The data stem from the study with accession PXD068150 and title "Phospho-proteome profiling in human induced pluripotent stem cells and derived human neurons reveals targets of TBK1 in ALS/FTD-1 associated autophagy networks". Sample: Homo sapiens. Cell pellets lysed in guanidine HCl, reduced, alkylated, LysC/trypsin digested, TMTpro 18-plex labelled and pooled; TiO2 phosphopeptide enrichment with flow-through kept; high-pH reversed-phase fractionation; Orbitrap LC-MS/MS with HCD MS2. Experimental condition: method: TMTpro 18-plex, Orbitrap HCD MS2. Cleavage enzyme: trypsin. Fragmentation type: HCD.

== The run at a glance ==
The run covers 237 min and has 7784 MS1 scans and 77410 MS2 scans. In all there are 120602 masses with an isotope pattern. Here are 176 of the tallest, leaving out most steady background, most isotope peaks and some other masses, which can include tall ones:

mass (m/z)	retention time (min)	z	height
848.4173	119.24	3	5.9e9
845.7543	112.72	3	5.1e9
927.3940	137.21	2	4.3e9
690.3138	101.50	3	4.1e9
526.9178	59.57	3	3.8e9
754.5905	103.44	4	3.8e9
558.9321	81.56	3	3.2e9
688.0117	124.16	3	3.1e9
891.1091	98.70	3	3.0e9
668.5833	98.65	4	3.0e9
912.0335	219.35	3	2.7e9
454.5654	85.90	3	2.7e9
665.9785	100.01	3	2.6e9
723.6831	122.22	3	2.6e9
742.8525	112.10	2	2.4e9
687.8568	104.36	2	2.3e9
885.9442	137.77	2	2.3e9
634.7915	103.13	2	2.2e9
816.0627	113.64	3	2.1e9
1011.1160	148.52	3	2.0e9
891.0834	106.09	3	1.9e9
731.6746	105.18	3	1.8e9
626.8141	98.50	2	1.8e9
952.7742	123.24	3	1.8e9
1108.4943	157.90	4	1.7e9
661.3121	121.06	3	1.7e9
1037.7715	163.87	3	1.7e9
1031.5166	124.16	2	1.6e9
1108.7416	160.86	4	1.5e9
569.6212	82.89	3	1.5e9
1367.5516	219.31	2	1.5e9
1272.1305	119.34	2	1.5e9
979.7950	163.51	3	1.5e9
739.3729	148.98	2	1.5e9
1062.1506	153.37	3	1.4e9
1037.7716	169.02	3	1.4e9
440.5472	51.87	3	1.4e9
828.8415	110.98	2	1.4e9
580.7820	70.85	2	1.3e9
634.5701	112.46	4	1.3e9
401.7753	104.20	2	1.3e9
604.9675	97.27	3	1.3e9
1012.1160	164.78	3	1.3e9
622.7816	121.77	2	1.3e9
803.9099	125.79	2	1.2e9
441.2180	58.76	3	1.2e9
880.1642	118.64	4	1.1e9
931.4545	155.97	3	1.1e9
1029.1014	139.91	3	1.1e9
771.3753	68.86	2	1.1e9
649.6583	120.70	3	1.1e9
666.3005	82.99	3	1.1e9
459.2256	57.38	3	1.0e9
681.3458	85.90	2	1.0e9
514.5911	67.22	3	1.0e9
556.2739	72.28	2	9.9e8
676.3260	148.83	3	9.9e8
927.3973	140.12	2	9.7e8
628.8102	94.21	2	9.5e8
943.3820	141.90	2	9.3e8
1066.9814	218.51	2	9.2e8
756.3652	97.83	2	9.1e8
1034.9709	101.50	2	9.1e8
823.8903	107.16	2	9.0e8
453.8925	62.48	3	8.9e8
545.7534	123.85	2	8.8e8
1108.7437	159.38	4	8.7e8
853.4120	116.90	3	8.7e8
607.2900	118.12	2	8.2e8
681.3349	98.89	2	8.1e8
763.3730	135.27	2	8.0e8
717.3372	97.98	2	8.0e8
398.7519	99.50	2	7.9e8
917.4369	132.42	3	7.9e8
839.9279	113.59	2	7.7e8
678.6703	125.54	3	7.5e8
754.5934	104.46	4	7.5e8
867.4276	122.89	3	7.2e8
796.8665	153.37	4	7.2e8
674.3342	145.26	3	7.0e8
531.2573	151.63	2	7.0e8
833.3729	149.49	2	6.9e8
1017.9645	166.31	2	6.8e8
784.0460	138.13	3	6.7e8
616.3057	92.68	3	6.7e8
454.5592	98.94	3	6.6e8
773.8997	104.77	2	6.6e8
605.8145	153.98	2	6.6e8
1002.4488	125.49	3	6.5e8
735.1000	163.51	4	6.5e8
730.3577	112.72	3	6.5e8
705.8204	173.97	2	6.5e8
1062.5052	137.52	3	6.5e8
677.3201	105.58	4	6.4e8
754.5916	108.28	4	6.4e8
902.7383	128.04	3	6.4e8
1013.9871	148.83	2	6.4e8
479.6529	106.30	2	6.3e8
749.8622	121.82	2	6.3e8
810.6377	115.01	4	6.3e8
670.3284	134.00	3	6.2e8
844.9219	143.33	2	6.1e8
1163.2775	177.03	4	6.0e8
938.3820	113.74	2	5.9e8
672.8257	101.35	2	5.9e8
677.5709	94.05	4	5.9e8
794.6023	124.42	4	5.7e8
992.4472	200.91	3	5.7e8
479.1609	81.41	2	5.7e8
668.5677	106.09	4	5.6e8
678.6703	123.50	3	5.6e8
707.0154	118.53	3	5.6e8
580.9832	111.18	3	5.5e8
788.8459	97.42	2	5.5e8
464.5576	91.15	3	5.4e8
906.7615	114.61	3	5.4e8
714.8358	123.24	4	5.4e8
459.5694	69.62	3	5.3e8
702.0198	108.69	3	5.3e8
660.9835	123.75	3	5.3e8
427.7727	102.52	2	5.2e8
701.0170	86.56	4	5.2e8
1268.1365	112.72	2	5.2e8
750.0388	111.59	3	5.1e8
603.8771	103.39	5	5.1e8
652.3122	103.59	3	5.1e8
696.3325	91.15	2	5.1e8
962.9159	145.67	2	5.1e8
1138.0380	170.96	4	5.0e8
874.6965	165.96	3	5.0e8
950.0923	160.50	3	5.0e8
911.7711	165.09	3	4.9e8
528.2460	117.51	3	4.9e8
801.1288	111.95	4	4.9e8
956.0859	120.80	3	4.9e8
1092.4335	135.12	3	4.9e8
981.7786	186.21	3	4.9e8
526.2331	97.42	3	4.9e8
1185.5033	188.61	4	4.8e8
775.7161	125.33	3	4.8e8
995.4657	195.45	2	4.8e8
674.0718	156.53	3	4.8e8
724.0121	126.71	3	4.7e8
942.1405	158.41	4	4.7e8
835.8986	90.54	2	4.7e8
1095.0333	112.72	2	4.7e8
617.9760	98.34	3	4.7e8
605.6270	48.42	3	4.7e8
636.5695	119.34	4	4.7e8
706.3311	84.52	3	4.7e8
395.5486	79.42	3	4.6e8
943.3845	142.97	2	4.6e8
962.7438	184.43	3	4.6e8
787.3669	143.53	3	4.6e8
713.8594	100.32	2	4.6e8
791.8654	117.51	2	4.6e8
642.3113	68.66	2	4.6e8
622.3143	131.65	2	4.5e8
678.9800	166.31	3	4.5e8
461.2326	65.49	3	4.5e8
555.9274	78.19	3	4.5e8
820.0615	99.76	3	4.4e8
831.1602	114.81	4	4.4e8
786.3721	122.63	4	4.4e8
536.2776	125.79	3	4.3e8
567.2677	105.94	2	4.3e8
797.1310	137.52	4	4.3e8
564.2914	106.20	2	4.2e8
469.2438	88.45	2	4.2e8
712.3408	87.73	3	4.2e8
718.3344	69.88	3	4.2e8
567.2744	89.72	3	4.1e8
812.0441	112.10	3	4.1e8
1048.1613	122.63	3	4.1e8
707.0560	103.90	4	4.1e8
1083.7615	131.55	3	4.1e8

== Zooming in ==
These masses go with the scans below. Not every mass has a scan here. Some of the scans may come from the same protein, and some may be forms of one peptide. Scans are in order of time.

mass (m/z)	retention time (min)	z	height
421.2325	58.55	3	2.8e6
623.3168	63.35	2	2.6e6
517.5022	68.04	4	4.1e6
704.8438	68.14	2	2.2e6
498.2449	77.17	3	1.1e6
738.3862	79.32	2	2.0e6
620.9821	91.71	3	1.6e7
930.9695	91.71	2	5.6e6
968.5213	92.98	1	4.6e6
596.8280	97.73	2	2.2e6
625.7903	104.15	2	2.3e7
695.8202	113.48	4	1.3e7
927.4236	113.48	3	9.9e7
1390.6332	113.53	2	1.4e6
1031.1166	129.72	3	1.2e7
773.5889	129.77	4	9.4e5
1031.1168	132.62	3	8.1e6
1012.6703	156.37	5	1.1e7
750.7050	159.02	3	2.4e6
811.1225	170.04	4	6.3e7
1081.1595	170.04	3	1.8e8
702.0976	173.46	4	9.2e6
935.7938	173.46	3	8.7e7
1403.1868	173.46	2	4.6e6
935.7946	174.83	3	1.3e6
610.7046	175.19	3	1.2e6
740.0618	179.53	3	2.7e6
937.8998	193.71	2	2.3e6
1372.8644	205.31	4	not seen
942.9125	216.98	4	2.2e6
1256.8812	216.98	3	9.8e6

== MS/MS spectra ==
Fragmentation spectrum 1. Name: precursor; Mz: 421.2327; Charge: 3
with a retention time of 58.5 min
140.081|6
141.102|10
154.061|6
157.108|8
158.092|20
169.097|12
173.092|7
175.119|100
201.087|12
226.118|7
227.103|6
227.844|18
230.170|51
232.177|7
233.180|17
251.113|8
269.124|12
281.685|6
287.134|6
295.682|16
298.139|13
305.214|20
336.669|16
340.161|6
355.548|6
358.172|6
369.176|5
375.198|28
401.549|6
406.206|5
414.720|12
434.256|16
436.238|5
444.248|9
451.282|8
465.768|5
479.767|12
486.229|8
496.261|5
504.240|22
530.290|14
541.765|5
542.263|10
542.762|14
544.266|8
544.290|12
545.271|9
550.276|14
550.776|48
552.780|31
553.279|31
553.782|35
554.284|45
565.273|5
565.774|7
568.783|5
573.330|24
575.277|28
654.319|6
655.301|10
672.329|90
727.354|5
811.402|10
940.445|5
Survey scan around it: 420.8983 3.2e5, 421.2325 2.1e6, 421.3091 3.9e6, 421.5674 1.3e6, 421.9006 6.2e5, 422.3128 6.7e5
Best candidate: [TMTpro]-ERPAEAER, very strong, 99%
Protein: Guanine nucleotide exchange factor VAV2 (VAV2, P52735)
Peak labels:
175.119	y1
672.329	y6
375.198	y3
575.277	y5
573.330	b2-NH3
504.240	y4
305.214	tag ion
158.092	y1-NH3
295.682	b2^2
336.669	y6^2
434.256	b1
298.139	int. PAE
544.290	b7^2
414.720	y7^2
479.767	b6^2
201.087	int. AE
169.097	int. PA
655.301	y6-NH3
141.102	int. PA-CO
811.402	y7-NH3
444.248	b5^2
486.229	y4-H2O
157.108	y1-H2O
173.092	int. AE-CO
654.319	y6-H2O
287.134	y2-NH3
358.172	y3-NH3
406.206	y7-NH3^2
369.176	int. PAEA

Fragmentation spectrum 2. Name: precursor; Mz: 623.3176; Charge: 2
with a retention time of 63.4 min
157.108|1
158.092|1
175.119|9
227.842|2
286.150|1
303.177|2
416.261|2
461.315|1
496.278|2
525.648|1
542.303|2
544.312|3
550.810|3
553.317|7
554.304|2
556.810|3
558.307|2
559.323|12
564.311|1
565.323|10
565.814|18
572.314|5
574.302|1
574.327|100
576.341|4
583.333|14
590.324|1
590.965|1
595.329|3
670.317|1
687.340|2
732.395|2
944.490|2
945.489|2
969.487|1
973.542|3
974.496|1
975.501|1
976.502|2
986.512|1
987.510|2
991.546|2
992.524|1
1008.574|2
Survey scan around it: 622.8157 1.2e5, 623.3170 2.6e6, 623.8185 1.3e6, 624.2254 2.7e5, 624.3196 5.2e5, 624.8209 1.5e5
Best candidate: [TMTpro]-RDSS[Phospho]IQR, weak, 50%; else [TMTpro]-RDS[Phospho]SIQR, very weak, 25%; else other, very weak, 25%
The site of the modification is ambiguous.
Protein: Class A basic helix-loop-helix protein 15 (BHLHA15, Q7RTS1), if the peptide is right
Peak labels (best match):
574.327	parent-H3PO4^2
175.119	y1
572.314	y5-H3PO4
576.341	b2
973.542	b6-H3PO4
732.395	b4-H3PO4
416.261	y3
303.177	y2
687.340	y6-H3PO4
286.150	y2-NH3
158.092	y1-NH3
461.315	b1
157.108	y1-H2O

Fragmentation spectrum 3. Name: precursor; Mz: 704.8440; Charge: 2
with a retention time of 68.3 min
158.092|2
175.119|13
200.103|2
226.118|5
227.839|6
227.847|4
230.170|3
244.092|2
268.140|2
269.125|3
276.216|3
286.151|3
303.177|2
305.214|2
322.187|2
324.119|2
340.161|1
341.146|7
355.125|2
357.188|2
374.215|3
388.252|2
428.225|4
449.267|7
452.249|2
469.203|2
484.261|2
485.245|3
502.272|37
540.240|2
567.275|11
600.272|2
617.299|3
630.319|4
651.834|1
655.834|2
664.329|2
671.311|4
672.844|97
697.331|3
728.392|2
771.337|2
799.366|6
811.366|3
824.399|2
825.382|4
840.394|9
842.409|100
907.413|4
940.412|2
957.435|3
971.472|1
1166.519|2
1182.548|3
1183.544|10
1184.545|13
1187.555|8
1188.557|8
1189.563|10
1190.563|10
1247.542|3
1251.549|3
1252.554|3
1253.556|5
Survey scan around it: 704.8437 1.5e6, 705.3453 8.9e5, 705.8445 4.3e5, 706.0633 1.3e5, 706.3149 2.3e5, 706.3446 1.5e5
Best candidate: [TMTpro]-M[Oxidation]DPQDQAQR, very strong, 99%
Protein: Engulfment and cell motility protein 1 (ELMO1, Q92556)
Peak labels:
842.409	y7
672.844	parent-CH4SO^2
502.272	y4
175.119	y1
567.275	b2
341.146	int. DPQ
226.118	int. PQ
825.382	y7-NH3
907.413	b5
957.435	y8
286.151	y2-NH3
485.245	y4-NH3
617.299	y5
374.215	y3
158.092	y1-NH3
469.203	int. PQDQ
824.399	y7-H2O
540.240	int. PQDQA
600.272	y5-NH3
940.412	y8-NH3
357.188	y3-NH3
452.249	b1
484.261	y4-H2O
244.092	int. QD
303.177	y2
664.329	b3
200.103	int. QA
728.392	b4-CH4SO
305.214	tag ion
971.472	b6-CH4SO

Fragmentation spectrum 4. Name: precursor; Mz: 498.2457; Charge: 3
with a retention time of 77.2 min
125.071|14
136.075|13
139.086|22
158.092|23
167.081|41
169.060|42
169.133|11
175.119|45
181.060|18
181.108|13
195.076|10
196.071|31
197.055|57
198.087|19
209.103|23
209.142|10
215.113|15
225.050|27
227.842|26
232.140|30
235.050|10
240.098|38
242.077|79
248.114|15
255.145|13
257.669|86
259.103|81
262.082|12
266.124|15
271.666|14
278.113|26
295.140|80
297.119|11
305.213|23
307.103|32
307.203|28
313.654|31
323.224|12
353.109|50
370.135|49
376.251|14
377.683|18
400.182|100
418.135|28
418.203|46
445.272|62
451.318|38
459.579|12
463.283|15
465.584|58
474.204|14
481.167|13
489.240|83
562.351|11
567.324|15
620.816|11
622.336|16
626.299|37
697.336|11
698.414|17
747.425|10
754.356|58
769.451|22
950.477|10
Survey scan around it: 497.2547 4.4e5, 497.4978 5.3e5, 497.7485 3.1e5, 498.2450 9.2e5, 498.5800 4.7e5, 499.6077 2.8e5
Best candidate: [TMTpro]-AS[Phospho]PVGAHAGEGR, very strong, 99%
Protein: Max-like protein X (MLX, Q9UH92)
Peak labels:
489.240	y5
445.272	b2-H3PO4
754.356	y8
465.584	parent-H3PO4^3
418.203	y4
175.119	y1
626.299	y6
313.654	y6^2
232.140	y2
305.213	tag ion
158.092	y1-NH3
769.451	b6-H3PO4
377.683	y8^2
698.414	b5-H3PO4
215.113	y2-NH3
266.124	int. GAH
376.251	b1
697.336	y7
950.477	y10

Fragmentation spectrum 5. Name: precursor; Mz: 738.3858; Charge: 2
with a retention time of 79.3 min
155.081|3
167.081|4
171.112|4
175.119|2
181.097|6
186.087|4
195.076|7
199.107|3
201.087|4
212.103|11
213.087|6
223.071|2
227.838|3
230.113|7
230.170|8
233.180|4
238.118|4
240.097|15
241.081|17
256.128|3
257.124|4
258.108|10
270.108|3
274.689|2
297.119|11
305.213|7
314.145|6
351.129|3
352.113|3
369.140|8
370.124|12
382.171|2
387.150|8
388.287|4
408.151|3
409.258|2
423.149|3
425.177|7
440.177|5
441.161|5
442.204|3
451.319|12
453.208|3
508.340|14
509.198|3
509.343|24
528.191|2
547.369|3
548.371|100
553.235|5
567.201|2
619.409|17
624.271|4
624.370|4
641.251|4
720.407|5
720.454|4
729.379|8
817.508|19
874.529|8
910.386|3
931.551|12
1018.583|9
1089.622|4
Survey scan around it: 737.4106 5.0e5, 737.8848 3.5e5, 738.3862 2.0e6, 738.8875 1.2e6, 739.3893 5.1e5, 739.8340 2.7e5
Best candidate: QEEASGGPTAPK[TMTpro], very strong, 99%
Protein: Vasodilator-stimulated phosphoprotein (VASP, P50552)
Peak labels:
548.371	y2
817.508	y5
619.409	y3
241.081	b2-NH3
240.097	b2-H2O
931.551	y7
451.319	y1
370.124	b3-NH3
212.103	int. GGP
258.108	b2
1018.583	y8
369.140	b3-H2O
387.150	b3
874.529	y6
729.379	parent-H2O^2
230.113	a2
305.213	tag ion
181.097	int. PT-H2O
441.161	b4-NH3
440.177	b4-H2O
171.112	int. PT-CO
238.118	int. GPT-H2O
720.454	y4
201.087	int. EA
641.251	b7-H2O
1089.622	y9
155.081	int. GP
199.107	int. PT
910.386	b10-H2O
256.128	int. GPT
528.191	b5-NH3

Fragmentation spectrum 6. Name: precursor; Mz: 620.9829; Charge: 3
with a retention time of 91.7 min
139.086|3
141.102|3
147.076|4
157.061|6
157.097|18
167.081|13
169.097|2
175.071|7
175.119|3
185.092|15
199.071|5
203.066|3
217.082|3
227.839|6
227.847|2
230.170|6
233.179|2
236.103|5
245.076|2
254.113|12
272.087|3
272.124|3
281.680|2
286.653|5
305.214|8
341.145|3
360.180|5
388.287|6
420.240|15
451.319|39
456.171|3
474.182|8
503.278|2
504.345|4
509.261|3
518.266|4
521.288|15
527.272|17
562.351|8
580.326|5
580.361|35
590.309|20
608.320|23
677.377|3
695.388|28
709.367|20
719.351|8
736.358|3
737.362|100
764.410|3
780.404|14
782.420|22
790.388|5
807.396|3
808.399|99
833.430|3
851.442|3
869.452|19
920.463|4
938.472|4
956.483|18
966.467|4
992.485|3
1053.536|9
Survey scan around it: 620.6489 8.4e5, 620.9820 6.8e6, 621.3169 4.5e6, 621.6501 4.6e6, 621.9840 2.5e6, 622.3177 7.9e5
Best candidate: [TMTpro]-DTSEAPSSSDEK[TMTpro], very strong, 99%
Protein: E3 ubiquitin-protein ligase TRIM33 (TRIM33, Q9UPN9)
Peak labels:
737.362	b4
808.399	b5
451.319	y1
580.361	y2
695.388	y3
608.320	b3
782.420	y4
709.367	a4
590.309	b3-H2O
869.452	y5
956.483	y6
157.097	int. PS-CO
527.272	y7^2
185.092	int. PS
420.240	b1
521.288	b2
780.404	a5
167.081	int. PS-H2O
254.113	int. PSS-H2O
1053.536	y7
474.182	int. PSSSD
562.351	y2-H2O
719.351	b4-H2O
305.214	tag ion
175.071	int. SS
157.061	int. SS-H2O
790.388	b5-H2O
199.071	int. SE-H2O
580.326	a3
518.266	y7-H2O^2
938.472	y6-H2O
147.076	int. SS-CO
992.485	b7
141.102	int. AP-CO
851.442	y5-H2O
272.124	int. PSS
677.377	y3-H2O
217.082	int. SE
764.410	y4-H2O
203.066	int. SD
503.278	b2-H2O
245.076	int. DE
281.680	y2-H2O^2
169.097	int. AP

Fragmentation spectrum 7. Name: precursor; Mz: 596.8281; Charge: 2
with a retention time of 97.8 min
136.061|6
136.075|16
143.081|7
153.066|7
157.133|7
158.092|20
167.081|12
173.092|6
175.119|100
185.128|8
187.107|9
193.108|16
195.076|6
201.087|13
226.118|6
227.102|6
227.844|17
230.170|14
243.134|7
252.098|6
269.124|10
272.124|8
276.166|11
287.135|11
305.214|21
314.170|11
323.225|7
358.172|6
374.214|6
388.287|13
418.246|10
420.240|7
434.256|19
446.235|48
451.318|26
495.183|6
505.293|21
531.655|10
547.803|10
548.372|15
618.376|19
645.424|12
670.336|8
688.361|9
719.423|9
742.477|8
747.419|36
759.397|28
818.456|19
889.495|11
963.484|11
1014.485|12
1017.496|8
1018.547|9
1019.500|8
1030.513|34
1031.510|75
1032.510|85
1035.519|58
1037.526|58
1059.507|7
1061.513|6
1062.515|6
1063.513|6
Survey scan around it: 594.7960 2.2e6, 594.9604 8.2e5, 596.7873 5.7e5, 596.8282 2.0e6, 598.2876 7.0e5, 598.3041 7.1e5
Best candidate: [TMTpro]-EALEAAER, very strong, 99%
Protein: Homer protein homolog 3 (HOMER3, Q9NSC5)
Peak labels:
175.119	y1
446.235	y4
747.419	b4
759.397	y7
505.293	b2
305.214	tag ion
158.092	y1-NH3
618.376	b3
818.456	b5
434.256	b1
889.495	b6
314.170	int. ALE
287.135	y2-NH3
719.423	a4
688.361	y6
272.124	int. EAA
358.172	y3-NH3

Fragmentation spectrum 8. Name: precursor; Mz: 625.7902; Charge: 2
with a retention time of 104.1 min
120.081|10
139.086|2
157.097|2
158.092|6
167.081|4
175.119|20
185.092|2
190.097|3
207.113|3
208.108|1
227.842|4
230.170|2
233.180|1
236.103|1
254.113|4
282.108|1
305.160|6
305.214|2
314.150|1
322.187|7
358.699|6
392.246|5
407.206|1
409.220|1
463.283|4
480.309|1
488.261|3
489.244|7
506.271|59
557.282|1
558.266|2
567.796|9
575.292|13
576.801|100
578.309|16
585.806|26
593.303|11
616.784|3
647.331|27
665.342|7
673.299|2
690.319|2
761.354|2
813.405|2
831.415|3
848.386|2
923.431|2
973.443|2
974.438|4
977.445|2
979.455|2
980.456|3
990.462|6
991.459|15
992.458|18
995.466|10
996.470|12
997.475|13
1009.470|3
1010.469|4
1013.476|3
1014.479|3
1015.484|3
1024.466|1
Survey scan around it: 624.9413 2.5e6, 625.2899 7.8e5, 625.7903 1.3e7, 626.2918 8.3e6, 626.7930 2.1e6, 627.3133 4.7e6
Best candidate: [TMTpro]-SADS[Phospho]PSFR, very strong, 99%
Protein: Mitogen-activated protein kinase kinase kinase 3 (MAP3K3, Q99759)
Peak labels:
576.801	parent-H3PO4^2
506.271	y4
647.331	b4-H3PO4
175.119	y1
578.309	b3
575.292	y5-H3PO4
120.081	Imm-F
322.187	y2
489.244	y4-NH3
158.092	y1-NH3
305.160	y2-NH3
392.246	b1
167.081	int. PS-H2O
463.283	b2
488.261	y4-H2O
831.415	b6-H3PO4
616.784	parent-H2O^2
185.092	int. PS
690.319	y6-H3PO4
305.214	tag ion
761.354	y7-H3PO4
157.097	int. PS-CO
409.220	y3

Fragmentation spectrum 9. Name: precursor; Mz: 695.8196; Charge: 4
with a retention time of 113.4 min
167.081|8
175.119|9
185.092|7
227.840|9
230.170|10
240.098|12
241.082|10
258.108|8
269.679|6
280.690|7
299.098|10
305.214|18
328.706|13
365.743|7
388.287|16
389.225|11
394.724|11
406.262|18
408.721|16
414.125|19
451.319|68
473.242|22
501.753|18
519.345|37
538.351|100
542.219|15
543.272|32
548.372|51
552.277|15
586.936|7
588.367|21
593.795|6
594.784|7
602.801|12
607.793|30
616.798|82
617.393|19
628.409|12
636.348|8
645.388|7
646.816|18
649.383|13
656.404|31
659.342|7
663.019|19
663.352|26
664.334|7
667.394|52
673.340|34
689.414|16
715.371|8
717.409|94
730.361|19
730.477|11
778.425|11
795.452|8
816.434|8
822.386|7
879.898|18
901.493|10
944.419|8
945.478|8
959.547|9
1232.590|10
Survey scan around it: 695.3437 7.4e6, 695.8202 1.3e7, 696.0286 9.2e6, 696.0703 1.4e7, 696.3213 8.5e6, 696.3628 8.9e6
Best candidate: [TMTpro]-TLHC[Carbamidomethyl]EGTEINS[Phospho]DDEQESK[TMTpro], very strong, 98%
Protein: Condensin complex subunit 3 (NCAPG, Q9BPX3)
Peak labels:
538.351	y2
616.798	b8^2
451.319	y1
667.394	y3
519.345	b2
673.340	b9^2
543.272	b7-H2O^2
656.404	b3
607.793	b8-H2O^2
473.242	b5^2
730.361	b10^2
305.214	tag ion
879.898	b13-H3PO4^2
406.262	b1
501.753	b6^2
408.721	b4^2
552.277	b7^2
328.706	b3^2
649.383	y3-H2O
240.098	int. EQ-H2O
628.409	a3
389.225	y4-H2O^2
778.425	y4-NH3
1232.590	b8
945.478	b5
944.419	b14-H3PO4^2
795.452	y4
816.434	b4
258.108	int. EQ
822.386	b12-H3PO4^2
664.334	b9-H2O^2
269.679	y2^2

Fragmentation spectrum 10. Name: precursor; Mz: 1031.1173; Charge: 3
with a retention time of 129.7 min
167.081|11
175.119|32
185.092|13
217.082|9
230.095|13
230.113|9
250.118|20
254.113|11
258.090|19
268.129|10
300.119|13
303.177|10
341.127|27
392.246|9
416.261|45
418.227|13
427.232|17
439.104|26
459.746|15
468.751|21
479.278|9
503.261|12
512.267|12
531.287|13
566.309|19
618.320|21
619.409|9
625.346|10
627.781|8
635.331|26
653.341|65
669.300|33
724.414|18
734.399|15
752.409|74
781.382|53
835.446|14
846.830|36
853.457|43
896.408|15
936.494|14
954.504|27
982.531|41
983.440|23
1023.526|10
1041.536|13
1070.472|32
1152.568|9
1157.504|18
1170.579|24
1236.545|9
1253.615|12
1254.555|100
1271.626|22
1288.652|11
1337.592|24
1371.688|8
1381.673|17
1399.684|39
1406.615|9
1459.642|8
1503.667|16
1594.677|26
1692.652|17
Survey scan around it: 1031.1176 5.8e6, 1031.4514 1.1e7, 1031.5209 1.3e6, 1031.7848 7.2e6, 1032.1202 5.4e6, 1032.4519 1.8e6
Best candidate: [TMTpro]-SSSSVTTSETQPC[Carbamidomethyl]T[Phospho]PSSSDYSDLQR, very strong, 99%
Protein: Vasodilator-stimulated phosphoprotein (VASP, P50552)
Peak labels:
1254.555	y11
752.409	b5
653.341	b4
781.382	y6
416.261	y3
853.457	b6
1399.684	b11
846.830	y14^2
669.300	y12-H3PO4^2
175.119	y1
1070.472	y9
954.504	b7
635.331	b4-H2O
439.104	int. PC[Carbamidomethyl]T[Phospho]
1594.677	y14-H3PO4
1337.592	y12-H3PO4
1170.579	b9
983.440	y8
1271.626	b10
618.320	y5
566.309	b3
258.090	int. PC[Carbamidomethyl]
1157.504	y10
724.414	a5
1692.652	y14
1381.673	b11-H2O
896.408	y7
734.399	b5-H2O
936.494	b7-H2O
835.446	b6-H2O
185.092	int. PS
1041.536	b8
230.095	int. PC[Carbamidomethyl]-CO
531.287	y4
1253.615	b10-H2O
167.081	int. PS-H2O
303.177	y2
1023.526	b8-H2O
625.346	a4
230.113	int. TQ
1236.545	y11-H2O
392.246	b1
479.278	b2
1152.568	b9-H2O
217.082	int. SE
1371.688	a11
627.781	y11^2

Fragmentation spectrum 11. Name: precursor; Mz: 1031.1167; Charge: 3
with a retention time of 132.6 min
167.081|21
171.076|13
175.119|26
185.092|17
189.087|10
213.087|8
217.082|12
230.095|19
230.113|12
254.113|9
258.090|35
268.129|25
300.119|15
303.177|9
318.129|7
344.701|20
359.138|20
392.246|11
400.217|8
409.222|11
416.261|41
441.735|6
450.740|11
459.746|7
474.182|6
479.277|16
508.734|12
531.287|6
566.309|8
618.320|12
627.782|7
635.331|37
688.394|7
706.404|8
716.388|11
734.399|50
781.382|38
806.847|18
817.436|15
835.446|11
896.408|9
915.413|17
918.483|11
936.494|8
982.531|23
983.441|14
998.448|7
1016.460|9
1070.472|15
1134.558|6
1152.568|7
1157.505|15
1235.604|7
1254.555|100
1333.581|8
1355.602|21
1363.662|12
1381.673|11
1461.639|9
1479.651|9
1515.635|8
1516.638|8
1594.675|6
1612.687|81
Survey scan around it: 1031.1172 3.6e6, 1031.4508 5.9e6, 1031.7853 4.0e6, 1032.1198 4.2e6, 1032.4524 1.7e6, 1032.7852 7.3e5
Same precursor as scan 10, but 3 min later. A modification may sit on another residue here, which would move the fragments between the two sites. Shared peaks include scan 10's y5, y6, y7, y8, y9, y10, y11 and y11^2.
Best candidate: [TMTpro]-SSSS[Phospho]VTTSETQPC[Carbamidomethyl]TPSSSDYSDLQR, strong, 95%
Protein: Vasodilator-stimulated phosphoprotein (VASP, P50552)
Peak labels:
1254.555	y11
1612.687	y14
734.399	b5-H3PO4
416.261	y3
781.382	y6
635.331	b4-H3PO4
258.090	int. PC[Carbamidomethyl]
175.119	y1
167.081	int. PS-H2O
1355.602	y12
359.138	int. PC[Carbamidomethyl]T
230.095	int. PC[Carbamidomethyl]-CO
806.847	y14^2
185.092	int. PS
915.413	b6-H2O
479.277	b2
1157.505	y10
300.119	int. TSE-H2O
1070.472	y9
983.441	y8
171.076	int. TS-H2O
618.320	y5
217.082	int. SE
230.113	int. TQ
392.246	b1
835.446	b6-H3PO4
1381.673	b11-H3PO4
189.087	int. TS
896.408	y7
1016.460	b7-H2O
303.177	y2
1479.651	b11
1461.639	b11-H2O
566.309	b3
1333.581	b10-H2O
1516.638	y13 iso1
936.494	b7-H3PO4
1515.635	y13
627.782	y11^2
998.448	parent-H3PO4^3
1152.568	b9-H3PO4
318.129	int. TSE
1594.675	y14-H2O
474.182	int. PSSSD
531.287	y4

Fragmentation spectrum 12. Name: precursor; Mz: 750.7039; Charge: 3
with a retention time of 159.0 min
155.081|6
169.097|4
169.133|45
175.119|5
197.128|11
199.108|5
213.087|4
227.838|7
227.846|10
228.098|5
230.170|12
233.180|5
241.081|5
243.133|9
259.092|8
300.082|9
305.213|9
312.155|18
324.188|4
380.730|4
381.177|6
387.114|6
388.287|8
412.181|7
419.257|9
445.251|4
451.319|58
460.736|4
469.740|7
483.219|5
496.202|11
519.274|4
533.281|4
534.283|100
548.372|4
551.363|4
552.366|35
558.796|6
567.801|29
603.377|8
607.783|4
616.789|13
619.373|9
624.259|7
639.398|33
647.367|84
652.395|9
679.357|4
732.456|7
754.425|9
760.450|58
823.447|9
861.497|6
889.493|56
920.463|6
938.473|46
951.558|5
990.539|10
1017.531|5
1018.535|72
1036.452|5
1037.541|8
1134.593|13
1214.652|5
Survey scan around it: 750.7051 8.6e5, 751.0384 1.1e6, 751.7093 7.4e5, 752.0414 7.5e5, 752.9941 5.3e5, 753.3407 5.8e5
Best candidate: [TMTpro]-NDILEEPVDS[Phospho]DSTK[TMTpro], very strong, 99%
Protein: Zinc finger protein 644 (ZNF644, Q9H582)
Peak labels:
534.283	b2
647.367	b3
1018.535	b6
760.450	b4
451.319	y1
889.493	b5
938.473	y6-H3PO4
169.133	int. PV-CO
552.366	y2
639.398	y3
567.801	y8-H3PO4^2
312.155	int. PVD
616.789	y8^2
1134.593	y8-H3PO4
197.128	int. PV
990.539	a6
243.133	int. LE
305.213	tag ion
754.425	y4
823.447	y5-H3PO4
419.257	b1
619.373	a3
1037.541	y7-H3PO4
259.092	int. EE
732.456	a4
469.740	y6-H3PO4^2
861.497	a5
1214.652	b8
241.081	int. EE-H2O
1036.452	y6
607.783	y8-H2O^2
519.274	y7-H3PO4^2

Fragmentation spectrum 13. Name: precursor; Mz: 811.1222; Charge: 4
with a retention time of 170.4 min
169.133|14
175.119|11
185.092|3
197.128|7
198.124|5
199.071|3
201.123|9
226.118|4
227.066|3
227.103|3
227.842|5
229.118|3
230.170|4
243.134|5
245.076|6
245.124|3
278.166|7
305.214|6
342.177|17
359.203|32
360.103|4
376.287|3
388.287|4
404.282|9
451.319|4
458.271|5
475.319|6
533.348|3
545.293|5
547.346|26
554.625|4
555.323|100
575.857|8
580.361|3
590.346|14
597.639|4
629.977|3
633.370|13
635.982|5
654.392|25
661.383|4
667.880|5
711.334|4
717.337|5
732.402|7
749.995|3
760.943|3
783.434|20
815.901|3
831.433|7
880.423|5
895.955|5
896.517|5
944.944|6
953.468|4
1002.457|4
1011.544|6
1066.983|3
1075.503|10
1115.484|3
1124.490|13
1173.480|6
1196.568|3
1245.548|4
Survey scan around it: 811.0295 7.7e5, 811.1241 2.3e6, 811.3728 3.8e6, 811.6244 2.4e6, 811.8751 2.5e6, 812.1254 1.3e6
Best candidate: [TMTpro]-VADAK[TMTpro]GDS[Phospho]ES[Phospho]EEDEDLEVPVPSR, very strong, 99%
Protein: cAMP-dependent protein kinase type II-alpha regulatory subunit (PRKAR2A, P13861)
Peak labels:
555.323	y5
359.203	y3
547.346	b5^2
654.392	y6
783.434	y7
342.177	y3-NH3
590.346	b3
169.133	int. VP-CO
1124.490	b15-H3PO4^2
633.370	b7^2
175.119	y1
201.123	int. DL-CO
404.282	b1
575.857	b6^2
732.402	b9-H3PO4^2
278.166	y5^2
197.128	int. VP
1011.544	y9
245.076	int. ED
944.944	b12-H3PO4^2
475.319	b2
1173.480	b15^2
305.214	tag ion
896.517	y8
667.880	b8-H3PO4^2
243.134	int. LE
880.423	b11-H3PO4^2
458.271	y4
661.383	b4
360.103	int. DED
1245.548	b17-H3PO4^2
1002.457	b13-H3PO4^2
1066.983	b14-H3PO4^2
815.901	b10-H3PO4^2
229.118	int. DL
245.124	y2-NH3
185.092	int. PS
376.287	a1
227.066	int. ED-H2O

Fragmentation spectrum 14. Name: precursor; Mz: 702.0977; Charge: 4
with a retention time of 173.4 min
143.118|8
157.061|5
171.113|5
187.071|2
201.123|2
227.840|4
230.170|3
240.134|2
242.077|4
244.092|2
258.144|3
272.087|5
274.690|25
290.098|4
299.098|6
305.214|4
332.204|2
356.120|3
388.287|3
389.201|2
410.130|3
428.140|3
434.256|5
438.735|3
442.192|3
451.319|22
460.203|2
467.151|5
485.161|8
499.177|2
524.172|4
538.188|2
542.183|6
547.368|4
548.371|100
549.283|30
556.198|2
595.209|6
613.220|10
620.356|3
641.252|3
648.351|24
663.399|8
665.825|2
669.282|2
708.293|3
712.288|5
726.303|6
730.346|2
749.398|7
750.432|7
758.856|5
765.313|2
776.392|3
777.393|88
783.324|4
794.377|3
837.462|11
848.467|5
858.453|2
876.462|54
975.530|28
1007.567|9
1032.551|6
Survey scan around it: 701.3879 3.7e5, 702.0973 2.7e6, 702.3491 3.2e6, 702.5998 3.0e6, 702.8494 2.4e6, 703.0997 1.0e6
Best candidate: [TMTpro]-EDVEVVGGS[Phospho]DGEGAIGLSSDPK[TMTpro], very strong, 99%
Protein: Anaphase-promoting complex subunit CDC26 (CDC26, Q8NHZ8)
Peak labels:
548.371	y2
777.393	b4
876.462	b5
549.283	b2
975.530	b6
274.690	y2^2
648.351	b3
451.319	y1
837.462	y5
1007.567	y7
663.399	y3
143.118	int. IG-CO
750.432	y4
749.398	a4
1032.551	b7
171.113	int. IG
848.467	a5
272.087	int. SSD-H2O
434.256	b1
305.214	tag ion
290.098	int. SSD
620.356	a3
258.144	int. GLS
201.123	int. LS
244.092	int. GEG
858.453	b5-H2O
187.071	int. GE
332.204	y3^2
240.134	int. GLS-H2O

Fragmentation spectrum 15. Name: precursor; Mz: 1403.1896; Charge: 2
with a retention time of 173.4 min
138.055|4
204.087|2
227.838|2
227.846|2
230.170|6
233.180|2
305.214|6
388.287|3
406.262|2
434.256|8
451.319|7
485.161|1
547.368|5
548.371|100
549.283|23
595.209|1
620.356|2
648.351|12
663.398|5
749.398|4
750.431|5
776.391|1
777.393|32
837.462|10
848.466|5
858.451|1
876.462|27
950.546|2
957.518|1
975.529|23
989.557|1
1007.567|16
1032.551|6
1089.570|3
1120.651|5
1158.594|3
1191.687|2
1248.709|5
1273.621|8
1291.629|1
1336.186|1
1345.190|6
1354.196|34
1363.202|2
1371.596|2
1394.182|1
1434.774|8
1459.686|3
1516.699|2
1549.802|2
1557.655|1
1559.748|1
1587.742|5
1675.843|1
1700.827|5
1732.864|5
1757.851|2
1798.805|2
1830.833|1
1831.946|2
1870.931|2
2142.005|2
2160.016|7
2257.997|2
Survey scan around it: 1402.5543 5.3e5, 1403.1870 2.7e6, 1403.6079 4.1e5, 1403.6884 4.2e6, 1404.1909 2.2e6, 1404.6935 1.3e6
Same neutral mass as scan 14, in a different charge state and at about the same time. Shared peaks include that scan's b6, b7, y1, y2, y3, y4, y5 and y7.
Best candidate: [TMTpro]-EDVEVVGGS[Phospho]DGEGAIGLSSDPK[TMTpro], very strong, 99%
Protein: Anaphase-promoting complex subunit CDC26 (CDC26, Q8NHZ8)
Peak labels:
548.371	y2
1354.196	parent-H3PO4^2
777.393	b4
876.462	b5
549.283	b2
975.529	b6
1007.567	y7
648.351	b3
837.462	y5
434.256	b1
1434.774	y12
1273.621	b10-H3PO4
451.319	y1
2160.016	b20-H3PO4
1032.551	b7
305.214	tag ion
1700.827	b15-H3PO4
663.398	y3
1248.709	y10
1732.864	y16-H3PO4
1120.651	y8
750.431	y4
1587.742	b14-H3PO4
848.466	a5
749.398	a4
1459.686	b12-H3PO4
1089.570	b8
1158.594	b9-H3PO4
1870.931	b17-H3PO4
950.546	y6
1371.596	b10
1191.687	y9
620.356	a3
1831.946	y17-H3PO4
1516.699	b13-H3PO4
1798.805	b15
2257.997	b20
1549.802	y13
1757.851	b16-H3PO4
406.262	a1
1830.833	y16
1557.655	b12
1394.182	parent-H2O^2
1675.843	y15-H3PO4
957.518	b6-H2O
989.557	y7-H2O
858.451	b5-H2O

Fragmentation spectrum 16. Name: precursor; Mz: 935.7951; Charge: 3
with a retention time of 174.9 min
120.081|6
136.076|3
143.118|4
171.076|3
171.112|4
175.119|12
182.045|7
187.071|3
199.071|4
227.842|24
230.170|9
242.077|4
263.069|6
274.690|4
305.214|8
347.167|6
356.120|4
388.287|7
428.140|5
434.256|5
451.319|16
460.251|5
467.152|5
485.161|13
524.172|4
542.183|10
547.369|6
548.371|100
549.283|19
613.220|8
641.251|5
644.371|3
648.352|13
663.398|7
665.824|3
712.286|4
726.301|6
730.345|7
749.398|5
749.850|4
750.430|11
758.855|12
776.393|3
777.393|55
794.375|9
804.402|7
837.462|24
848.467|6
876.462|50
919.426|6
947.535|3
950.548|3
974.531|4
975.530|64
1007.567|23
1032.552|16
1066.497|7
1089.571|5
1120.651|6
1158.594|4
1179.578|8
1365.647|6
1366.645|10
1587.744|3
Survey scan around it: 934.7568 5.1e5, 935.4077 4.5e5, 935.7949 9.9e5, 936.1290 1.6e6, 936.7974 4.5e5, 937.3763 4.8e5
Same neutral mass as scan 15, in a different charge state. The peaks in common include that scan's y1, y2, y3, y4, y5, y6, y7 and y8.
Best candidate: [TMTpro]-EDVEVVGGS[Phospho]DGEGAIGLSSDPK[TMTpro], very strong, 99%
Protein: Anaphase-promoting complex subunit CDC26 (CDC26, Q8NHZ8)
Peak labels:
548.371	y2
975.530	b6
777.393	b4
876.462	b5
837.462	y5
1007.567	y7
549.283	b2
451.319	y1
1032.552	b7
648.352	b3
750.430	y4
305.214	tag ion
663.398	y3
848.467	a5
1120.651	y8
749.398	a4
434.256	b1
1089.571	b8
171.112	int. IG
1158.594	b9-H3PO4
143.118	int. IG-CO
274.690	y2^2
950.548	y6
1587.744	b14-H3PO4
187.071	int. GE
947.535	a6

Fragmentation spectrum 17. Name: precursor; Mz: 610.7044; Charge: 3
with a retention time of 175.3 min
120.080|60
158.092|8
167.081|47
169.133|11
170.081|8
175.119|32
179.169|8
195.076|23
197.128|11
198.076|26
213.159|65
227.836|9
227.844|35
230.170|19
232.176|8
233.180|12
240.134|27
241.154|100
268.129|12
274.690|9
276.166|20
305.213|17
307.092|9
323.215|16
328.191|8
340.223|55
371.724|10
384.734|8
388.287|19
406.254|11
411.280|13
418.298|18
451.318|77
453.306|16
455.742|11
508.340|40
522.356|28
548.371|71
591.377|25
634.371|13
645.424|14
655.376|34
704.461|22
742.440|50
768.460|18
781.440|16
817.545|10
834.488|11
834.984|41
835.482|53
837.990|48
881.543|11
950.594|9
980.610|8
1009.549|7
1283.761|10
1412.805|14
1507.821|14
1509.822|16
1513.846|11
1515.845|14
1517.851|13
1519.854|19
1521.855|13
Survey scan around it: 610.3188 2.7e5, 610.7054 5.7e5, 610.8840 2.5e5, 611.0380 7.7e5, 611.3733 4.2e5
Best candidate: [TMTpro]-IESFVETLK[TMTpro]R, strong, 90%
Protein: Translation initiation factor eIF2B subunit beta (EIF2B2, P49770)
Peak labels:
120.080	Imm-F
175.119	y1
418.298	b1
305.213	tag ion
781.440	b4
1412.805	y9
634.371	b3
411.280	y4^2
1283.761	y8
950.594	y5
158.092	y1-NH3
1009.549	b6

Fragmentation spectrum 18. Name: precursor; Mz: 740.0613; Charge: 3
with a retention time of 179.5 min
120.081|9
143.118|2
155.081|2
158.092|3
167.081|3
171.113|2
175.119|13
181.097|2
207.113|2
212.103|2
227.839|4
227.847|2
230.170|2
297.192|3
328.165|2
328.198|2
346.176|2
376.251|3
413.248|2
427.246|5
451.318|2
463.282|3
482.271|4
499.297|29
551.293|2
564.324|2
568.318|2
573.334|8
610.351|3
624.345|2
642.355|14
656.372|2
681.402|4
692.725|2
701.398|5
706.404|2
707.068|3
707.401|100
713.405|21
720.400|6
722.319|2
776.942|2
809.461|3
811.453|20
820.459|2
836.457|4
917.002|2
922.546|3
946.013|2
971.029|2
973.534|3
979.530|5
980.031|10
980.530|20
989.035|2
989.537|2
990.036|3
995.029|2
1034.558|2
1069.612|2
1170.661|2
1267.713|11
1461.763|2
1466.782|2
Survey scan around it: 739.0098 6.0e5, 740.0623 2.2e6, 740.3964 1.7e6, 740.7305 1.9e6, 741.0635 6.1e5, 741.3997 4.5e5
Best candidate: [TMTpro]-ASFSRPTFLQLS[Phospho]PGGLR, very strong, 99%
Protein: Protein phosphatase 1J (PPM1J, Q5JR12)
Peak labels:
707.401	parent-H3PO4^3
499.297	y5
811.453	b12-H3PO4^2
175.119	y1
1267.713	y12-H3PO4
120.081	Imm-F
720.400	b10^2
427.246	b5^2
836.457	b5-NH3
681.402	y7-H3PO4
482.271	y5-NH3
809.461	y8-H3PO4
158.092	y1-NH3
922.546	y9-H3PO4
463.282	b2
610.351	b3
973.534	b16-H3PO4^2
376.251	b1
212.103	int. PGG
656.372	b9^2
328.165	int. PTF-H2O
568.318	y6-H3PO4
776.942	b11^2
917.002	b15-H3PO4^2
1069.612	y10-H3PO4
143.118	int. GL-CO
171.113	int. GL
328.198	y3-NH3
1170.661	y11-H3PO4
346.176	int. PTF
155.081	int. PG
1034.558	b7-NH3

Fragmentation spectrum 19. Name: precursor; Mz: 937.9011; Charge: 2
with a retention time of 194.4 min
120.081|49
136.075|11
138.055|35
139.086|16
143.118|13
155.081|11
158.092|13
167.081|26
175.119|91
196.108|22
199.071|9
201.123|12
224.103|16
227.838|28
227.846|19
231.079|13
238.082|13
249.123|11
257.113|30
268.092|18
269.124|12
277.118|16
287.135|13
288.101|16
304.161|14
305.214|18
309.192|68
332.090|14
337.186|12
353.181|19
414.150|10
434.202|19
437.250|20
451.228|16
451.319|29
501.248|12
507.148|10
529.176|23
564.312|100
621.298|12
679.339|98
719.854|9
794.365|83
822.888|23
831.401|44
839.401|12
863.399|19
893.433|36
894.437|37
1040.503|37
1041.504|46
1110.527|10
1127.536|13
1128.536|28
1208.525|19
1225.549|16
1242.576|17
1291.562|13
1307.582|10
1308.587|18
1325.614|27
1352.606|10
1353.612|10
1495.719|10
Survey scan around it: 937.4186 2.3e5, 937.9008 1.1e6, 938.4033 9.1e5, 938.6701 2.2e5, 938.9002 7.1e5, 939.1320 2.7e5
Best candidate: unidentified

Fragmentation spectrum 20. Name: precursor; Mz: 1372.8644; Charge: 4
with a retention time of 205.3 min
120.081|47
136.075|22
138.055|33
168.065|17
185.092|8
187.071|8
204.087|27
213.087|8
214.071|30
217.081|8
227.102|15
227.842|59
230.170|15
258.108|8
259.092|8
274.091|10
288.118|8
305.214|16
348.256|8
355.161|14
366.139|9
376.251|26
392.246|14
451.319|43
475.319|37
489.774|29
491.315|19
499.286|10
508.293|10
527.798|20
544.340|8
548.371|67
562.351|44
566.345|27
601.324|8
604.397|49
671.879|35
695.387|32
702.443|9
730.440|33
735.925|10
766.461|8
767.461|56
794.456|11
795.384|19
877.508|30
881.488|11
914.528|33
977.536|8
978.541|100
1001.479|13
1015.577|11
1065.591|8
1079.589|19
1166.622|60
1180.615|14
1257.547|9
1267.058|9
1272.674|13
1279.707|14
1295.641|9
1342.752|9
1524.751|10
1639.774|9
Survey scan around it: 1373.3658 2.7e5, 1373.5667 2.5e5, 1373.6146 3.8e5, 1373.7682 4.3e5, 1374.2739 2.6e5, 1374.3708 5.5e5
Best candidate: no peptide assigned

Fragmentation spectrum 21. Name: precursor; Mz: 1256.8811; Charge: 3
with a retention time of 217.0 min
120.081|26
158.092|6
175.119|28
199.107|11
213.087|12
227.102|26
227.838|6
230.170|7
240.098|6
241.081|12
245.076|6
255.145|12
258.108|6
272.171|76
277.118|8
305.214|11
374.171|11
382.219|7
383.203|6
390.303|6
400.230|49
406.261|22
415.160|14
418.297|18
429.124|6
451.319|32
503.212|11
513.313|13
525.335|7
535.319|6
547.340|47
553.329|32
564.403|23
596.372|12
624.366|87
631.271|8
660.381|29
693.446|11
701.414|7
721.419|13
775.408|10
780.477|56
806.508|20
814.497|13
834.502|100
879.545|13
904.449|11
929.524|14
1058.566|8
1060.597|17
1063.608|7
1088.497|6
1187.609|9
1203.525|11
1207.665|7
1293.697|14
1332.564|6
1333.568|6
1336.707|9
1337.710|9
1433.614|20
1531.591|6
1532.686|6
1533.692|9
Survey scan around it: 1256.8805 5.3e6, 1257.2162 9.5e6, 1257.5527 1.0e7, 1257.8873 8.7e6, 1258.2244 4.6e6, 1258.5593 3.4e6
Best candidate: [TMTpro]-TFAPLPEFEQEEDDGEVTEDS[Phospho]DEDFIQPR, very strong, 99%
Protein: E3 ubiquitin-protein ligase TRIM33 (TRIM33, Q9UPN9)
Peak labels:
834.502	b5
624.366	b3
272.171	y2
400.230	y3
553.329	b2
660.381	y5
175.119	y1
227.102	int. PE
120.081	Imm-F
406.261	b1
1433.614	y12-H3PO4
806.508	a5
1060.597	b7
721.419	b4
513.313	y4
596.372	a3
255.145	y2-NH3
503.212	int. PEFE
1203.525	y10-H3PO4
305.214	tag ion
904.449	y7
199.107	int. PE-CO
374.171	int. PEF
775.408	y6
1337.710	b9 iso1
1336.707	b9
1533.692	y13-H3PO4 iso1
277.118	int. EF
631.271	int. PEFEQ
1207.665	b8
382.219	y3-H2O
525.335	a2
1531.591	y12
258.108	int. EQ
240.098	int. EQ-H2O
158.092	y1-NH3
245.076	int. ED
383.203	y3-NH3
1333.568	y11-H3PO4 iso1
1088.497	y9-H3PO4
1532.686	y13-H3PO4
535.319	b2-H2O
1332.564	y11-H3PO4

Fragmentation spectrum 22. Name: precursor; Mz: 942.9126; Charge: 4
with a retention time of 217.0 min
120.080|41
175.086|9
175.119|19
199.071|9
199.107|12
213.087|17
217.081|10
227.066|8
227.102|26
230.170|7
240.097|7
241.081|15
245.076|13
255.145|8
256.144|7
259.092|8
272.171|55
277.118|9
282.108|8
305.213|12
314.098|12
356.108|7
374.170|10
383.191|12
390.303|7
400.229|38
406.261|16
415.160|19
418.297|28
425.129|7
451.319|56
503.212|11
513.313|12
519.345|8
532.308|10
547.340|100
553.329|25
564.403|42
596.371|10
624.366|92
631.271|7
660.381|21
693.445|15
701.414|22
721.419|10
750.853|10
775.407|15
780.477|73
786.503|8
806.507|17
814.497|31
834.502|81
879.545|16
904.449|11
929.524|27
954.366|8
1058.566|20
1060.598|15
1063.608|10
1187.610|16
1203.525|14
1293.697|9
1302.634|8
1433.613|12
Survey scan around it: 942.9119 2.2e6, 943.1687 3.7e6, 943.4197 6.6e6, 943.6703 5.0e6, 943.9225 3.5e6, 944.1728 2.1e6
Same neutral mass as scan 21, in a different charge state and at about the same time. Shared peaks include scan 21's b7, y1, y2, y3, y4, y5, y6 and y7.
Best candidate: [TMTpro]-TFAPLPEFEQEEDDGEVTEDS[Phospho]DEDFIQPR, strong, 95%
Protein: E3 ubiquitin-protein ligase TRIM33 (TRIM33, Q9UPN9)
Peak labels:
624.366	b3
834.502	b5
272.171	y2
120.080	Imm-F
400.229	y3
553.329	b2
660.381	y5
175.119	y1
806.507	a5
406.261	b1
1060.598	b7
775.407	y6
1203.525	y10-H3PO4
1433.613	y12-H3PO4
513.313	y4
305.213	tag ion
503.212	int. PEFE
904.449	y7
721.419	b4
596.371	a3
374.170	int. PEF
255.145	y2-NH3
631.271	int. PEFEQ

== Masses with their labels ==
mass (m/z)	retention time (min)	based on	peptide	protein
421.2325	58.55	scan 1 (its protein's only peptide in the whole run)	[TMTpro]-ERPAEAER	VAV2 (rests on one peptide)
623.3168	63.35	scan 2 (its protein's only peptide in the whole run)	[TMTpro]-RDSS[Phospho]IQR (uncertain)	BHLHA15, if the peptide is right (rests on one peptide)
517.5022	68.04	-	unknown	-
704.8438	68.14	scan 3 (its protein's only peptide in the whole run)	[TMTpro]-M[Oxidation]DPQDQAQR	ELMO1 (rests on one peptide)
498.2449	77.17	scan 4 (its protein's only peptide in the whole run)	[TMTpro]-AS[Phospho]PVGAHAGEGR	MLX (rests on one peptide)
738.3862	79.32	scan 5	QEEASGGPTAPK[TMTpro]	VASP
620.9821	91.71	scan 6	[TMTpro]-DTSEAPSSSDEK[TMTpro]	TRIM33
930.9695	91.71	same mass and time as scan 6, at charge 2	[TMTpro]-DTSEAPSSSDEK[TMTpro]	TRIM33
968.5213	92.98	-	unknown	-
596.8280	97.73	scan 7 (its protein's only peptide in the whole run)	[TMTpro]-EALEAAER	HOMER3 (rests on one peptide)
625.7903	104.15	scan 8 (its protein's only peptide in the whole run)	[TMTpro]-SADS[Phospho]PSFR	MAP3K3 (rests on one peptide)
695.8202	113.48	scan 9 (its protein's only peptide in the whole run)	[TMTpro]-TLHC[Carbamidomethyl]EGTEINS[Phospho]DDEQESK[TMTpro]	NCAPG (rests on one peptide)
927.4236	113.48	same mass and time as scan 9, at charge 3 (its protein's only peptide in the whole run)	[TMTpro]-TLHC[Carbamidomethyl]EGTEINS[Phospho]DDEQESK[TMTpro]	NCAPG (rests on one peptide)
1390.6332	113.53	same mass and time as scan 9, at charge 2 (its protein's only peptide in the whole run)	[TMTpro]-TLHC[Carbamidomethyl]EGTEINS[Phospho]DDEQESK[TMTpro]	NCAPG (rests on one peptide)
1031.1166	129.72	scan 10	[TMTpro]-SSSSVTTSETQPC[Carbamidomethyl]T[Phospho]PSSSDYSDLQR	VASP
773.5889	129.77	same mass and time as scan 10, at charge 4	[TMTpro]-SSSSVTTSETQPC[Carbamidomethyl]T[Phospho]PSSSDYSDLQR	VASP
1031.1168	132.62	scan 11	[TMTpro]-SSSS[Phospho]VTTSETQPC[Carbamidomethyl]TPSSSDYSDLQR	VASP
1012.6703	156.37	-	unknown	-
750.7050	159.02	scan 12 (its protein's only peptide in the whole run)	[TMTpro]-NDILEEPVDS[Phospho]DSTK[TMTpro]	ZNF644 (rests on one peptide)
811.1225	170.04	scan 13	[TMTpro]-VADAK[TMTpro]GDS[Phospho]ES[Phospho]EEDEDLEVPVPSR	PRKAR2A
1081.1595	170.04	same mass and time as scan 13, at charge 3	[TMTpro]-VADAK[TMTpro]GDS[Phospho]ES[Phospho]EEDEDLEVPVPSR	PRKAR2A
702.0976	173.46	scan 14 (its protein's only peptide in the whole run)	[TMTpro]-EDVEVVGGS[Phospho]DGEGAIGLSSDPK[TMTpro]	CDC26 (rests on one peptide)
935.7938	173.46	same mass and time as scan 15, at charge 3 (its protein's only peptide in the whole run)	[TMTpro]-EDVEVVGGS[Phospho]DGEGAIGLSSDPK[TMTpro]	CDC26 (rests on one peptide)
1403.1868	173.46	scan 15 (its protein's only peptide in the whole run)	[TMTpro]-EDVEVVGGS[Phospho]DGEGAIGLSSDPK[TMTpro]	CDC26 (rests on one peptide)
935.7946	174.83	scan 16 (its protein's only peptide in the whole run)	[TMTpro]-EDVEVVGGS[Phospho]DGEGAIGLSSDPK[TMTpro]	CDC26 (rests on one peptide)
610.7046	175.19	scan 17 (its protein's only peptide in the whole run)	[TMTpro]-IESFVETLK[TMTpro]R	EIF2B2 (rests on one peptide)
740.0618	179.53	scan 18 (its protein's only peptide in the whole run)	[TMTpro]-ASFSRPTFLQLS[Phospho]PGGLR	PPM1J (rests on one peptide)
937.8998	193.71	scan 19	unknown	-
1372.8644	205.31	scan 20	unknown	-
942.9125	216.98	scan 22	[TMTpro]-TFAPLPEFEQEEDDGEVTEDS[Phospho]DEDFIQPR	TRIM33
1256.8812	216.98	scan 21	[TMTpro]-TFAPLPEFEQEEDDGEVTEDS[Phospho]DEDFIQPR	TRIM33

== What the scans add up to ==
- Scans 5, 10 and 11: 2 peptides of Vasodilator-stimulated phosphoprotein (VASP, P50552). These scans cover residues 241-252 and 322-346 of its 380 residues.
- Scans 6, 21 and 22: 2 peptides of E3 ubiquitin-protein ligase TRIM33 (TRIM33, Q9UPN9). These scans cover residues 201-212 and 1085-1113 of its 1127 residues.